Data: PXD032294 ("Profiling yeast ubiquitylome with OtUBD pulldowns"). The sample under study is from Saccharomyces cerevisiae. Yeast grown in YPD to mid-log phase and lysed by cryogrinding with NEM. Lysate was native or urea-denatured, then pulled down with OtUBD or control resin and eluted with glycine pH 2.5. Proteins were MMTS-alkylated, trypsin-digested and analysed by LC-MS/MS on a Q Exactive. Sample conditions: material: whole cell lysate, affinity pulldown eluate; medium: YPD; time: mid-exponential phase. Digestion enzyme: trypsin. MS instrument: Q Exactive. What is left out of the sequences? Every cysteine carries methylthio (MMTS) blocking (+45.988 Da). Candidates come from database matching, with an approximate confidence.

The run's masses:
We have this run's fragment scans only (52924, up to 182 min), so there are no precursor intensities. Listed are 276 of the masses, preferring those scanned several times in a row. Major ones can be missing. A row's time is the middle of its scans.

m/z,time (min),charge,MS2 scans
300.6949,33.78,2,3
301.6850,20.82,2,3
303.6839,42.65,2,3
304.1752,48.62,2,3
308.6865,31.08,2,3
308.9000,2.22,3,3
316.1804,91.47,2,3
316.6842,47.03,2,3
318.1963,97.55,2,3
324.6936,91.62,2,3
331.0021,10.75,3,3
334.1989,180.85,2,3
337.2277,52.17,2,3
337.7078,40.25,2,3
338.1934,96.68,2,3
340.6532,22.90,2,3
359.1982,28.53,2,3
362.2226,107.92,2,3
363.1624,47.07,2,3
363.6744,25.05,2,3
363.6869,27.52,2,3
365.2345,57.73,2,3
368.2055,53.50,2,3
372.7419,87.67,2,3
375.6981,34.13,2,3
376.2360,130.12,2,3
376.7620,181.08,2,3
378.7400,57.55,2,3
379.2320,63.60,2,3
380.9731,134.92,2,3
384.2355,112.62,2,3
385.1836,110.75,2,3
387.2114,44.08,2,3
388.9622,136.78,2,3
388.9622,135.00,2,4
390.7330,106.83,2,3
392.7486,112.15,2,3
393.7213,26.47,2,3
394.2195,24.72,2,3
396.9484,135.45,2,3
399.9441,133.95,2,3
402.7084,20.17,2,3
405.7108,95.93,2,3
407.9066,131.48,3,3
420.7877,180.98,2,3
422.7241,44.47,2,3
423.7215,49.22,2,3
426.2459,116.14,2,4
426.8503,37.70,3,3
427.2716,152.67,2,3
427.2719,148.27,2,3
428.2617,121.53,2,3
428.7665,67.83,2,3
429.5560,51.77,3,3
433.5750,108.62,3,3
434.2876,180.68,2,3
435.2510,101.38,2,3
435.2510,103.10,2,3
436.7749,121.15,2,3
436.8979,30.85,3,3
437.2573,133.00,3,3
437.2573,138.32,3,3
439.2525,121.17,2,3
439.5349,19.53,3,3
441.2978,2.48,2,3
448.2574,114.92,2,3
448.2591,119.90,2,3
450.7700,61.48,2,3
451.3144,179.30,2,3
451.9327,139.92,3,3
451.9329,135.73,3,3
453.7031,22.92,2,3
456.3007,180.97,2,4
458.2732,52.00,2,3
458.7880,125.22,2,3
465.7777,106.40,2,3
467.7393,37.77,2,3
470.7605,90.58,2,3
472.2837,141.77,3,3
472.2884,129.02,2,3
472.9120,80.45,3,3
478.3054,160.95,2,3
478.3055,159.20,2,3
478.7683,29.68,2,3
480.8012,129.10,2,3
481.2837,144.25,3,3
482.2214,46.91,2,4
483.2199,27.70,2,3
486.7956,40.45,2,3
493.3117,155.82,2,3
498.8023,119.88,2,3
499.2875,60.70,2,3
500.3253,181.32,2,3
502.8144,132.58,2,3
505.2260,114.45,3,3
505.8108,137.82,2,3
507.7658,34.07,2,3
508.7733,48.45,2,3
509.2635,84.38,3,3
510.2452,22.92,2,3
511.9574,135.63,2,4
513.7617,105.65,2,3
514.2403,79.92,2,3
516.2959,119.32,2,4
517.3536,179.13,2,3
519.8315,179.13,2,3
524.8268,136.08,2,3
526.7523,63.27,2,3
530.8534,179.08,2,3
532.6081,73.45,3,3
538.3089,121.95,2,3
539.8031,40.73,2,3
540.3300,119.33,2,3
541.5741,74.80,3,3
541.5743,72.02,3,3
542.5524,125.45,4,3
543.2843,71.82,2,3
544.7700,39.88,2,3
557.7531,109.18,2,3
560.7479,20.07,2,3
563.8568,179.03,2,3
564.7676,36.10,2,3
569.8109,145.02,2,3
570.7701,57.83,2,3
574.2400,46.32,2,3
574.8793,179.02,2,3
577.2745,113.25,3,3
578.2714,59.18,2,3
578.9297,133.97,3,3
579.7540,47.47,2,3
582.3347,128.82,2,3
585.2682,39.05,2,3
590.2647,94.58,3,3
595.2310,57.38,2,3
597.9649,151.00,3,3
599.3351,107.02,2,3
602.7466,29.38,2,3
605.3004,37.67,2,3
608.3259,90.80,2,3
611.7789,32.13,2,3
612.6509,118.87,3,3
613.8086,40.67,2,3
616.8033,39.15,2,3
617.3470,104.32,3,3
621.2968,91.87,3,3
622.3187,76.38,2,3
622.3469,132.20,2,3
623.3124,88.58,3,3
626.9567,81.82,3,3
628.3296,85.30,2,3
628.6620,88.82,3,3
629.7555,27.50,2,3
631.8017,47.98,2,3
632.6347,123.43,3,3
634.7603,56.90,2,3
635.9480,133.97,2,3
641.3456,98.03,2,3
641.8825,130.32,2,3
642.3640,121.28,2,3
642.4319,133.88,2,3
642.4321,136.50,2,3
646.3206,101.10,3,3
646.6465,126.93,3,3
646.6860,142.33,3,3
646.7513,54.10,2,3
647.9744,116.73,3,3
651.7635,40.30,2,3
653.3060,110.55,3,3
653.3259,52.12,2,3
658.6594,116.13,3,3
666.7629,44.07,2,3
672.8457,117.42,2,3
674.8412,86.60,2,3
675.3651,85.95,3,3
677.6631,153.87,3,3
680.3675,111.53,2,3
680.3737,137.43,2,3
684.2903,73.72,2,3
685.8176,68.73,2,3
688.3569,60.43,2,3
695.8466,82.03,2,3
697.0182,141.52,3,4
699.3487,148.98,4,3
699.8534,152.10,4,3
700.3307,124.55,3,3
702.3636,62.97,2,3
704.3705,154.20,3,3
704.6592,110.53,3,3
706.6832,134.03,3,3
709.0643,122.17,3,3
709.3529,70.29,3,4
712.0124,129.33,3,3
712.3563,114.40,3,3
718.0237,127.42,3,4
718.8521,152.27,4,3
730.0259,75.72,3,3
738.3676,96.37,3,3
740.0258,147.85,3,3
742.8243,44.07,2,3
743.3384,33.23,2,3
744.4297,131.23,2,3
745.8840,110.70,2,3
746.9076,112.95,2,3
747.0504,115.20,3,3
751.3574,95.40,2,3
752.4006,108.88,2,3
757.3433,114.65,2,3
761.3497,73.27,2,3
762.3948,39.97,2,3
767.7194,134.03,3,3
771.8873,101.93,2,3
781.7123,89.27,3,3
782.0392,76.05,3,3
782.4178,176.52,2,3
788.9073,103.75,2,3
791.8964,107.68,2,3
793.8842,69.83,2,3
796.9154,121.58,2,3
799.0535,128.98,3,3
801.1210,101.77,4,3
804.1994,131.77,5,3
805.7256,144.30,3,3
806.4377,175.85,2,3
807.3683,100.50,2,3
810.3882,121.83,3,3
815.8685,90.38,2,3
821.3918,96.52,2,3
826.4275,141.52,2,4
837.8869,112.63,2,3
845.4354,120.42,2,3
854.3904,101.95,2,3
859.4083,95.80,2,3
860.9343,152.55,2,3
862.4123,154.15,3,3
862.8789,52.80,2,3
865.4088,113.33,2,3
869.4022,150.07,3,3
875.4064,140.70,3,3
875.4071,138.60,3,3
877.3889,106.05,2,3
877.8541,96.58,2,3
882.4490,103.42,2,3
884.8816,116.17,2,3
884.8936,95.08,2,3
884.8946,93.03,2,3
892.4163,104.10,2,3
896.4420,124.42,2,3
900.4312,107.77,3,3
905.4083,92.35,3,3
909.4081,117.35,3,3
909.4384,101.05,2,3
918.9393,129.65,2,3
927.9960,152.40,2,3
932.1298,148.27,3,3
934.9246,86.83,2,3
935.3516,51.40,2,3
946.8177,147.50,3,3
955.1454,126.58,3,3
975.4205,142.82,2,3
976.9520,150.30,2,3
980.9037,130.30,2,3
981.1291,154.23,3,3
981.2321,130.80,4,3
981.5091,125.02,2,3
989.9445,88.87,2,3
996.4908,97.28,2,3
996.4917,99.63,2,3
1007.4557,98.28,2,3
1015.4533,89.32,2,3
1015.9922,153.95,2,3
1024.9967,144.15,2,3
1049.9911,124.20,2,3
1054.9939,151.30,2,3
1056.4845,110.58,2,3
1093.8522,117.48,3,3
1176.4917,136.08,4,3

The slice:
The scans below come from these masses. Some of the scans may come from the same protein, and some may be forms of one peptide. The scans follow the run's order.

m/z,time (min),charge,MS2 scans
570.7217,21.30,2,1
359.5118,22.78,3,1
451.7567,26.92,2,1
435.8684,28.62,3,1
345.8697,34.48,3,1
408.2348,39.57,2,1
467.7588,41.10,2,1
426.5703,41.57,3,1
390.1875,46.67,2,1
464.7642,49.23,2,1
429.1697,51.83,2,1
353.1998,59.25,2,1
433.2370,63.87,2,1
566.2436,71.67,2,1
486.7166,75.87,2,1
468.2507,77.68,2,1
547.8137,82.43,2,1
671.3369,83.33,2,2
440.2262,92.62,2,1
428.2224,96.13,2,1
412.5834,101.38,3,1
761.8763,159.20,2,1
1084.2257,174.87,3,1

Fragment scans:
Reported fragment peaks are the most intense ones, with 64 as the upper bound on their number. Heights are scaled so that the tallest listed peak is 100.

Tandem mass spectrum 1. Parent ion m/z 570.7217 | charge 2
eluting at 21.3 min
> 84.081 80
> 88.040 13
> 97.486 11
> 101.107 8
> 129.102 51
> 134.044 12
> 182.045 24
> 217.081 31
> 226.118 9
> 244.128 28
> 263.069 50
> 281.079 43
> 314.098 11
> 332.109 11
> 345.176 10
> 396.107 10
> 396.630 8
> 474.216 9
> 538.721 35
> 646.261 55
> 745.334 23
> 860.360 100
ID: KDTEGDVDM[+15.9949]D (0.99)
Protein: Heat shock protein homolog SSE1 (SSE1, P32589)
Marked peaks: 134.044 -> y1, 281.079 -> y2, 396.107 -> y3, 244.128 -> b2, 345.176 -> b3, 474.216 -> b4, 646.261 -> b6, 745.334 -> b7, 860.360 -> b8, 217.081 -> y2-CH4SO, 263.069 -> y2-H2O, 332.109 -> y3-CH4SO, 226.118 -> b2-H2O, 101.107 -> a1, 538.721 -> parent-CH4SO++, 84.081 -> imm(K-NH3), 88.040 -> imm(D)

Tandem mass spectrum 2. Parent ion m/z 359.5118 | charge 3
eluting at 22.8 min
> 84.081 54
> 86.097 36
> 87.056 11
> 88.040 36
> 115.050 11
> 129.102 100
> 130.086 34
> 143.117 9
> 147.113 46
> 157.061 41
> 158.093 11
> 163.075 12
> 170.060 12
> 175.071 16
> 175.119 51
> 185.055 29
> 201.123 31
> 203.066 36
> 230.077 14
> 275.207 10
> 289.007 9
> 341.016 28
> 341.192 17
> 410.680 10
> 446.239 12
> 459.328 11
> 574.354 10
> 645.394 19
ID: SDDNADALKK (0.99)
Protein: Adenylate kinase (ADK1, P07170)
Marked peaks: 147.113 -> y1, 275.207 -> y2, 459.328 -> y4, 574.354 -> y5, 645.394 -> y6, 203.066 -> b2, 129.102 -> y1-H2O, 130.086 -> y1-NH3, 185.055 -> b2-H2O, 175.071 -> a2, 84.081 -> imm(K-NH3), 86.097 -> imm(L/I), 87.056 -> imm(N), 88.040 -> imm(D)

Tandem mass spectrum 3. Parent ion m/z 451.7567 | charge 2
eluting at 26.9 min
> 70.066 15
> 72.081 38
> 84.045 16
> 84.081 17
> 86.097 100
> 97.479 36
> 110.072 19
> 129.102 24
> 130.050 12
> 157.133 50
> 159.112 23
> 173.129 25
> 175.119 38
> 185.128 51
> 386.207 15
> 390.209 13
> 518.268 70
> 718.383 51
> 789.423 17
ID: LATVQSQR (0.99)
Protein: Actin-related protein 5 (ARP5, P53946)
Marked peaks: 175.119 -> y1, 390.209 -> y3, 518.268 -> y4, 718.383 -> y6, 789.423 -> y7, 185.128 -> b2, 386.207 -> y7-H2O++, 157.133 -> a2, 72.081 -> imm(V), 84.045 -> imm(Q-NH3), 86.097 -> imm(L/I)

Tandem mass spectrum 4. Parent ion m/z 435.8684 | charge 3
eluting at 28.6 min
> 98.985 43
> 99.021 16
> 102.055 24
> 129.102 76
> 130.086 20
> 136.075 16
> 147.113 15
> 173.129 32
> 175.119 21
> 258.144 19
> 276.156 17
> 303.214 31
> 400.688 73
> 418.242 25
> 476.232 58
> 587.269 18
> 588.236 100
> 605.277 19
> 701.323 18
ID: SNRDDLEAEEK (0.99)
Protein: Uncharacterized protein YLR257W (YLR257W, Q06146)
Marked peaks: 147.113 -> y1, 276.156 -> y2, 476.232 -> y4, 605.277 -> y5, 588.236 -> b5, 701.323 -> b6, 129.102 -> y1-H2O, 130.086 -> y1-NH3, 258.144 -> y2-H2O, 587.269 -> y5-H2O, 102.055 -> imm(E)

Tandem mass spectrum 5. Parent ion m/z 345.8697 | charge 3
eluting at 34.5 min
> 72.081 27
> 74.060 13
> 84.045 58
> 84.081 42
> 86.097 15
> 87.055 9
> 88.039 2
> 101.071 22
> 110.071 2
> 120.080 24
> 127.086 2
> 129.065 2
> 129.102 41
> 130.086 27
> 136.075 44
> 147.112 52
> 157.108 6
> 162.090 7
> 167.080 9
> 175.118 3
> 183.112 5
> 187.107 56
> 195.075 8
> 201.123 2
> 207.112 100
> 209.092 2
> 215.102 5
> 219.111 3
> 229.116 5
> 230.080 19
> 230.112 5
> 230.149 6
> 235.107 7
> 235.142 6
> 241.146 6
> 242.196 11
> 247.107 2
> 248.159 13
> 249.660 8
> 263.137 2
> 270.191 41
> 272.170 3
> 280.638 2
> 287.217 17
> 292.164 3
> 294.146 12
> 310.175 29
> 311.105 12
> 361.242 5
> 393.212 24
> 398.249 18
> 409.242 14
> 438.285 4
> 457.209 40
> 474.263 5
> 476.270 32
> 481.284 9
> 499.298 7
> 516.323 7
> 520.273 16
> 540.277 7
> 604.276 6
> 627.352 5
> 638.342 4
ID: RLQTQVYK (0.99)
Protein: Small ribosomal subunit protein uS4A (RPS9A, O13516) (or a close relative)
Marked peaks: 147.112 -> y1, 74.060 -> y1++, 310.175 -> y2, 409.242 -> y3, 638.342 -> y5, 270.191 -> b2, 398.249 -> b3, 499.298 -> b4, 627.352 -> b5, 129.102 -> y1-H2O, 130.086 -> y1-NH3, 292.164 -> y2-H2O, 520.273 -> y4-NH3, 127.086 -> b2-NH3++, 481.284 -> b4-H2O, 241.146 -> b4-H2O++, 242.196 -> a2, 72.081 -> imm(V), 84.045 -> imm(Q-NH3), 84.081 -> imm(K-NH3), 86.097 -> imm(L/I), 101.071 -> imm(Q), 136.075 -> imm(Y)

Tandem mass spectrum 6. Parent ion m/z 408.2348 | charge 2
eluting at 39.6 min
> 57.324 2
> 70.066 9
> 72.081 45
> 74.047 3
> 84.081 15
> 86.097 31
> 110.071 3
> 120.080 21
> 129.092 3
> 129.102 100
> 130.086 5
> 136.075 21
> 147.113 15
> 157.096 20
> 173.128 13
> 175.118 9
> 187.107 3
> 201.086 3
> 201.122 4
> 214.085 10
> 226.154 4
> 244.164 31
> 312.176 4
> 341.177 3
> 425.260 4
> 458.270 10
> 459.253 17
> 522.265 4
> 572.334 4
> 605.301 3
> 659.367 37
ID: GVSITNPK (0.99)
Protein: Protein transport protein SEC31 (SEC31, P38968)
Marked peaks: 147.113 -> y1, 244.164 -> y2, 459.253 -> y4, 572.334 -> y5, 659.367 -> y6, 157.096 -> b2, 130.086 -> y1-NH3, 226.154 -> y2-H2O, 341.177 -> y3-NH3, 129.102 -> a2, 173.128 -> SI-CO internal, 187.107 -> VS internal, 201.122 -> SI internal, 70.066 -> imm(P), 72.081 -> imm(V), 84.081 -> imm(K-NH3), 86.097 -> imm(L/I)

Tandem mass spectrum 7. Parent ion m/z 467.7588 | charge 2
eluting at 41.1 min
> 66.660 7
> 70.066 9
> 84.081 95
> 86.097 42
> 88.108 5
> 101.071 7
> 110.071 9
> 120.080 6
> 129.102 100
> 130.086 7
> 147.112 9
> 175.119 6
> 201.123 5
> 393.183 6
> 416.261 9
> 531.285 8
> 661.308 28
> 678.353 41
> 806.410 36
ID: KQFDLQR (0.99)
Protein: La protein homolog (LHP1, P33399)
Marked peaks: 175.119 -> y1, 416.261 -> y3, 531.285 -> y4, 678.353 -> y5, 806.410 -> y6, 84.081 -> imm(K-NH3), 86.097 -> imm(L/I), 101.071 -> imm(Q), 120.080 -> imm(F)

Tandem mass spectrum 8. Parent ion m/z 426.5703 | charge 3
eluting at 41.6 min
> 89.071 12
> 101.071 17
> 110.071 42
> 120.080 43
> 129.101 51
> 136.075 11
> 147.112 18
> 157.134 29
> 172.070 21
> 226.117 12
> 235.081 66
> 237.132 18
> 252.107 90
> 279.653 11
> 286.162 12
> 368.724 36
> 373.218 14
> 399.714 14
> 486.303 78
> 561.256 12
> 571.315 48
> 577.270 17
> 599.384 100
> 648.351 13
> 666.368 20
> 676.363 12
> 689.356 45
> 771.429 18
ID: GNVVHSLPQQAK (0.90)
Protein: Eukaryotic translation initiation factor 2A (YGR054W, P53235)
Marked peaks: 147.112 -> y1, 571.315 -> y5, 286.162 -> y5++, 771.429 -> y7, 172.070 -> b2, 129.101 -> y1-H2O, 577.270 -> b6-NH3, 101.071 -> imm(Q), 110.071 -> imm(H)

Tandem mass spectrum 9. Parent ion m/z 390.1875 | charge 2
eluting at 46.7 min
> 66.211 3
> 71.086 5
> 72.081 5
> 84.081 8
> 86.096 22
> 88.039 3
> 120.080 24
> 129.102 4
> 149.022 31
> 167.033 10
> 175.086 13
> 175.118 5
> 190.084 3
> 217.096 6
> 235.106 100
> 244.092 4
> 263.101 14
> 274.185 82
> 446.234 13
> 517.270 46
ID: DFAGDVR (0.98)
Protein: Endoplasmic reticulum vesicle protein 25 (ERV25, P54837)
Marked peaks: 175.118 -> y1, 274.185 -> y2, 446.234 -> y4, 517.270 -> y5, 263.101 -> b2, 88.039 -> a1, 235.106 -> a2, 244.092 -> AGD internal, 72.081 -> imm(V), 120.080 -> imm(F)

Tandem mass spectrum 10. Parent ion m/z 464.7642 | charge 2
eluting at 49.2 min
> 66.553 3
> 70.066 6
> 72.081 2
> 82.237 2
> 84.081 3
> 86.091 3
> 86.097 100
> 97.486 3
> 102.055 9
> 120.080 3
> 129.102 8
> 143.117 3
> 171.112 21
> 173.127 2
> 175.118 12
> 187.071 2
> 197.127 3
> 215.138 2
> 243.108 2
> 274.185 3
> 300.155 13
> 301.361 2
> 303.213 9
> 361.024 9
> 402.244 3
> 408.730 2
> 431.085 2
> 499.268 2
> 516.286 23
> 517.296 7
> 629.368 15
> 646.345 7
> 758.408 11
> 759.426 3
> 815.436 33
ID: LGEINQVR (0.99)
Protein: La protein homolog (LHP1, P33399)
Marked peaks: 175.118 -> y1, 274.185 -> y2, 402.244 -> y3, 516.286 -> y4, 629.368 -> y5, 758.408 -> y6, 815.436 -> y7, 171.112 -> b2, 300.155 -> b3, 499.268 -> y4-NH3, 143.117 -> a2, 187.071 -> GE internal, 243.108 -> NQ internal, 72.081 -> imm(V), 86.097 -> imm(L/I), 102.055 -> imm(E)

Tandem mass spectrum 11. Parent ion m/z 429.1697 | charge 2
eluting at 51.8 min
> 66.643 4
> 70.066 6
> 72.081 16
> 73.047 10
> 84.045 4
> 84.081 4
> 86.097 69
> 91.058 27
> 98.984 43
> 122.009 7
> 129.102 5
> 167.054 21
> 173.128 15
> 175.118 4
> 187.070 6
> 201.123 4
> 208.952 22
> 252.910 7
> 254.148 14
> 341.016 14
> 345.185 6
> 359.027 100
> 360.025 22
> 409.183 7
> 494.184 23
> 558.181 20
ID: EGICSM[+15.9949]R (0.98)
Protein: Glucan 1,3-beta-glucosidase (BGL2, P15703)
Marked peaks: 175.118 -> y1, 409.183 -> y3, 558.181 -> y4, 187.070 -> b2, 494.184 -> y4-CH4SO, 84.045 -> imm(E-H2O), 86.097 -> imm(L/I)

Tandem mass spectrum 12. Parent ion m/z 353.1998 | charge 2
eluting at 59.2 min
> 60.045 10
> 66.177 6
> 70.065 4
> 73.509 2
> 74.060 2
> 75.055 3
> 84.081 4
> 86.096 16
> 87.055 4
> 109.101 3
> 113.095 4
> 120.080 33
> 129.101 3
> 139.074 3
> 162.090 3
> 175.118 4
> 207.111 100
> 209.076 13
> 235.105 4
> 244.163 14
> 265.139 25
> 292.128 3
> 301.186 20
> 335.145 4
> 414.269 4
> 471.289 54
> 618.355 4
ID: SFGLGPK (0.99)
Protein: Glutamine--fructose-6-phosphate aminotransferase [isomerizing] (GFA1, P14742)
Marked peaks: 244.163 -> y2, 301.186 -> y3, 414.269 -> y4, 471.289 -> y5, 618.355 -> y6, 235.105 -> b2, 292.128 -> b3, 129.101 -> y1-H2O, 60.045 -> a1, 207.111 -> a2, 70.065 -> imm(P), 84.081 -> imm(K-NH3), 86.096 -> imm(L/I), 120.080 -> imm(F)

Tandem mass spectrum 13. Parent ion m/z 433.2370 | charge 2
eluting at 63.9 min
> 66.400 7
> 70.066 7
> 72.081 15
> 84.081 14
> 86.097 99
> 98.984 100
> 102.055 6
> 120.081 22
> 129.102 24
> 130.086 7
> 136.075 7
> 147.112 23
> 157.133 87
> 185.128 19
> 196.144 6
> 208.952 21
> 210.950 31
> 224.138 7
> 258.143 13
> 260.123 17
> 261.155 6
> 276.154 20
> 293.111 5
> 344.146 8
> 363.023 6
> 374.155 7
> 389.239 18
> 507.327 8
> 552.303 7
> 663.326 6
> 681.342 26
ID: ALEYLEK (0.99)
Protein: Enhancer of translation termination 1 (ETT1, Q08421)
Marked peaks: 147.112 -> y1, 276.154 -> y2, 389.239 -> y3, 552.303 -> y4, 681.342 -> y5, 185.128 -> b2, 129.102 -> y1-H2O, 130.086 -> y1-NH3, 258.143 -> y2-H2O, 157.133 -> a2, 293.111 -> EY internal, 84.081 -> imm(K-NH3), 86.097 -> imm(L/I), 102.055 -> imm(E), 136.075 -> imm(Y)

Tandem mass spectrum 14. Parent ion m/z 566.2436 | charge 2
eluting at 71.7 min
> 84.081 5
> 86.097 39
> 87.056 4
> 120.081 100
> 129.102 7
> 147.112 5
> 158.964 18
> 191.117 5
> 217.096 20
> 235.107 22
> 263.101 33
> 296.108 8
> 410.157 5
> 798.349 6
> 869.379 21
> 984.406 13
ID: FDATNTSVCK (0.99)
Protein: Eukaryotic translation initiation factor 2A (YGR054W, P53235)
Marked peaks: 147.112 -> y1, 296.108 -> y2, 798.349 -> y7, 869.379 -> y8, 984.406 -> y9, 263.101 -> b2, 129.102 -> y1-H2O, 235.107 -> a2, 84.081 -> imm(K-NH3), 87.056 -> imm(N), 120.081 -> imm(F)

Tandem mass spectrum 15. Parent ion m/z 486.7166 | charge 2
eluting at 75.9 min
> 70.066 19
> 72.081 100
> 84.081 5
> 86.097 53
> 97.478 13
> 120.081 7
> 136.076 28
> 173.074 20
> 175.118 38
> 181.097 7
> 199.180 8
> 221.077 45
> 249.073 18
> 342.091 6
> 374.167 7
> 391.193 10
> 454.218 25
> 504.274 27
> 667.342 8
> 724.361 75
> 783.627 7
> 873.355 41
ID: VCGYITDR (0.99)
Protein: Alpha-1,2-mannosyltransferase MNN2 (MNN2, P38069)
Marked peaks: 175.118 -> y1, 391.193 -> y3, 504.274 -> y4, 667.342 -> y5, 724.361 -> y6, 873.355 -> y7, 249.073 -> b2, 374.167 -> y3-NH3, 221.077 -> a2, 72.081 -> imm(V), 86.097 -> imm(L/I), 136.076 -> imm(Y)

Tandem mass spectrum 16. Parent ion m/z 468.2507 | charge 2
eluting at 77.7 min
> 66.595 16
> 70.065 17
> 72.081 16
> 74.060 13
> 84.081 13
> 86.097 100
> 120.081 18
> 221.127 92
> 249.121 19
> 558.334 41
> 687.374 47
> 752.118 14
ID: TFEIGNVR (0.90)
Protein: Protein SKG3 (SKG3, Q06315)
Marked peaks: 558.334 -> y5, 687.374 -> y6, 249.121 -> b2, 74.060 -> a1, 221.127 -> a2, 72.081 -> imm(V), 86.097 -> imm(L/I), 120.081 -> imm(F)

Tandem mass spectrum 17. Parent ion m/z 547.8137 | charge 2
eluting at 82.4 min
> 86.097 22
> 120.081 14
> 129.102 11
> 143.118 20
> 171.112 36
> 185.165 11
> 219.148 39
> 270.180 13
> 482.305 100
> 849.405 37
ID: AVVIDDPPLR (0.90)
Protein: Actin-related protein 5 (ARP5, P53946)
Marked peaks: 482.305 -> y4, 171.112 -> b2, 270.180 -> b3, 143.118 -> a2, 86.097 -> imm(L/I)

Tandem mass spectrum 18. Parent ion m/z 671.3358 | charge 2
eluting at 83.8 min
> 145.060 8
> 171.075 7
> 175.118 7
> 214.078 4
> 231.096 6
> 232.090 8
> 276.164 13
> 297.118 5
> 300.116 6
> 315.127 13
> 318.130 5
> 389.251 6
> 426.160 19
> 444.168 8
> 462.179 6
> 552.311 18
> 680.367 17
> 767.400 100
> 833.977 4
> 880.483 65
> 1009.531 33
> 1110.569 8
ID: SGSTEISQYITR (0.99)
Protein: Outer spore wall assembly protein SHE10 (SHE10, P53075)
Marked peaks: 175.118 -> y1, 276.164 -> y2, 389.251 -> y3, 552.311 -> y4, 680.367 -> y5, 767.400 -> y6, 880.483 -> y7, 1009.531 -> y8, 1110.569 -> y9, 145.060 -> b2, 232.090 -> b3, 462.179 -> b5, 214.078 -> b3-H2O, 315.127 -> b4-H2O, 444.168 -> b5-H2O, 231.096 -> TE internal, 300.116 -> STE-H2O internal, 318.130 -> STE internal

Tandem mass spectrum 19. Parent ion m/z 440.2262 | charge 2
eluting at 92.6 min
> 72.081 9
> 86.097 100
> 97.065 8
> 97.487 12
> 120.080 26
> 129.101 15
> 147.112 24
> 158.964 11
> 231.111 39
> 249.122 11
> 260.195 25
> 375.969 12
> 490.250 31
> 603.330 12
ID: EFLDDLK (0.98)
Protein: Actin cytoskeleton-regulatory complex protein PAN1 (PAN1, P32521)
Marked peaks: 147.112 -> y1, 260.195 -> y2, 490.250 -> y4, 603.330 -> y5, 129.101 -> y1-H2O, 249.122 -> a2, 86.097 -> imm(L/I), 120.080 -> imm(F)

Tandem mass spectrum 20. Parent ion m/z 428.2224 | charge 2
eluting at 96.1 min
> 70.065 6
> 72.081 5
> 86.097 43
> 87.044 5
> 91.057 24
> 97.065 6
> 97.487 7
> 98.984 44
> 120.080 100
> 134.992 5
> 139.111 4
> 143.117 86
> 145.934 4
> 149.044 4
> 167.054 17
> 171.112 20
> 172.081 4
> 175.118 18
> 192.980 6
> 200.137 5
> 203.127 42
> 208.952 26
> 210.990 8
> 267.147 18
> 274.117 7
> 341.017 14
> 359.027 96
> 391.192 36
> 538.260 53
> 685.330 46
ID: GLFFSER (0.98)
Protein: Tryptophan--tRNA ligase, cytoplasmic (WRS1, Q12109)
Marked peaks: 175.118 -> y1, 391.192 -> y3, 538.260 -> y4, 685.330 -> y5, 171.112 -> b2, 143.117 -> a2, 86.097 -> imm(L/I), 120.080 -> imm(F)

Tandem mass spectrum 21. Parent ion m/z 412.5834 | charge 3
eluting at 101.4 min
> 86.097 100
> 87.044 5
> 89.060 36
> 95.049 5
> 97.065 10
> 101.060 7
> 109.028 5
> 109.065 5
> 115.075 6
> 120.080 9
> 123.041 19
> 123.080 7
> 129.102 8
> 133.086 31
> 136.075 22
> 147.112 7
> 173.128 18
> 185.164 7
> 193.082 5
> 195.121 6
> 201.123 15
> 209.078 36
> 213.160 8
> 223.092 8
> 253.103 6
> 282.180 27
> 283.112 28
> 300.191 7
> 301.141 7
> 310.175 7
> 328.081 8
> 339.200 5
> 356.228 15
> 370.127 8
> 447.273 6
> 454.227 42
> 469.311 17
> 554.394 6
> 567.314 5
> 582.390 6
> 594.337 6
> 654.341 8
ID: KNILLSIGSYK (0.99)
Protein: Multifunctional protein URA2 (URA2, P07259)
Marked peaks: 147.112 -> y1, 310.175 -> y2, 454.227 -> y4, 567.314 -> y5, 654.341 -> y6, 356.228 -> b3, 469.311 -> b4, 582.390 -> b5, 129.102 -> y1-H2O, 339.200 -> b3-NH3, 86.097 -> imm(L/I), 136.075 -> imm(Y)

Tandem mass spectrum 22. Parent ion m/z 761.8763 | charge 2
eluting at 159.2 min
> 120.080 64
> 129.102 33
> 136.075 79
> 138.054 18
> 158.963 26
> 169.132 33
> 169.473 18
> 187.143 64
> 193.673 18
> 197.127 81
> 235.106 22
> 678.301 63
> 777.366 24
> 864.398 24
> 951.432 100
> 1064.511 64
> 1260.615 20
ID: DFPVISSVLSPCGR (0.90)
Protein: Eukaryotic translation initiation factor 2A (YGR054W, P53235)
Marked peaks: 678.301 -> y6, 777.366 -> y7, 864.398 -> y8, 951.432 -> y9, 1064.511 -> y10, 235.106 -> a2, 169.132 -> PV-CO internal, 197.127 -> PV internal, 120.080 -> imm(F)

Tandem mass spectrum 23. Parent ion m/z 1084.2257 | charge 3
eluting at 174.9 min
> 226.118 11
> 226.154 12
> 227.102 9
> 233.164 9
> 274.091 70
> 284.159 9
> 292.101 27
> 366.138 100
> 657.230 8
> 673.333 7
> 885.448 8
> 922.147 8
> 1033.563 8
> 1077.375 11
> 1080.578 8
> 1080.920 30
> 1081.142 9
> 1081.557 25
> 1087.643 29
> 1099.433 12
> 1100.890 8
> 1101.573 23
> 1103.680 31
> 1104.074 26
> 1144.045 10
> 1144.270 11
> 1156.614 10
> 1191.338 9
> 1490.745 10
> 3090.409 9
ID: unassigned

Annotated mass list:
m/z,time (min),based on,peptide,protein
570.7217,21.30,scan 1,KDTEGDVDM[+15.9949]D,SSE1
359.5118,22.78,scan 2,SDDNADALKK,ADK1
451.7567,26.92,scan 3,LATVQSQR,ARP5
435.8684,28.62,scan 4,SNRDDLEAEEK,YLR257W
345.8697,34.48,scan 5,RLQTQVYK,RPS9A (or a close relative)
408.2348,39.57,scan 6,GVSITNPK,SEC31
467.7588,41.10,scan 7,KQFDLQR,LHP1
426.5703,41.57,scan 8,GNVVHSLPQQAK,YGR054W
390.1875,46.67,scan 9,DFAGDVR,ERV25
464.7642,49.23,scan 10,LGEINQVR,LHP1
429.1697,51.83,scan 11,EGICSM[+15.9949]R,BGL2
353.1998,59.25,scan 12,SFGLGPK,GFA1
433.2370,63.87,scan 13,ALEYLEK,ETT1
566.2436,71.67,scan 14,FDATNTSVCK,YGR054W
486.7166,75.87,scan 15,VCGYITDR,MNN2
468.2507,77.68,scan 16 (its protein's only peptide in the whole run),TFEIGNVR,SKG3 (rests on one peptide)
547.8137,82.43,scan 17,AVVIDDPPLR,ARP5
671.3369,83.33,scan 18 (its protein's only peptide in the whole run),SGSTEISQYITR,SHE10 (rests on one peptide)
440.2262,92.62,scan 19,EFLDDLK,PAN1
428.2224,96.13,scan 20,GLFFSER,WRS1
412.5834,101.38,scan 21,KNILLSIGSYK,URA2
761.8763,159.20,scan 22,DFPVISSVLSPCGR,YGR054W
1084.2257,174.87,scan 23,unknown,-

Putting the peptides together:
- Scans 3 and 17: 2 peptides of Actin-related protein 5 (ARP5, P53946). These scans cover residues 13-22 and 140-147 of its 755 residues.
- Scans 7 and 10: 2 peptides of La protein homolog (LHP1, P33399). These scans cover residues 154-161 and 215-221 of its 275 residues.
- Scans 8, 14 and 22: 3 peptides of Eukaryotic translation initiation factor 2A (YGR054W, P53235). These scans cover residues 31-44, 324-335 and 374-383 of its 642 residues.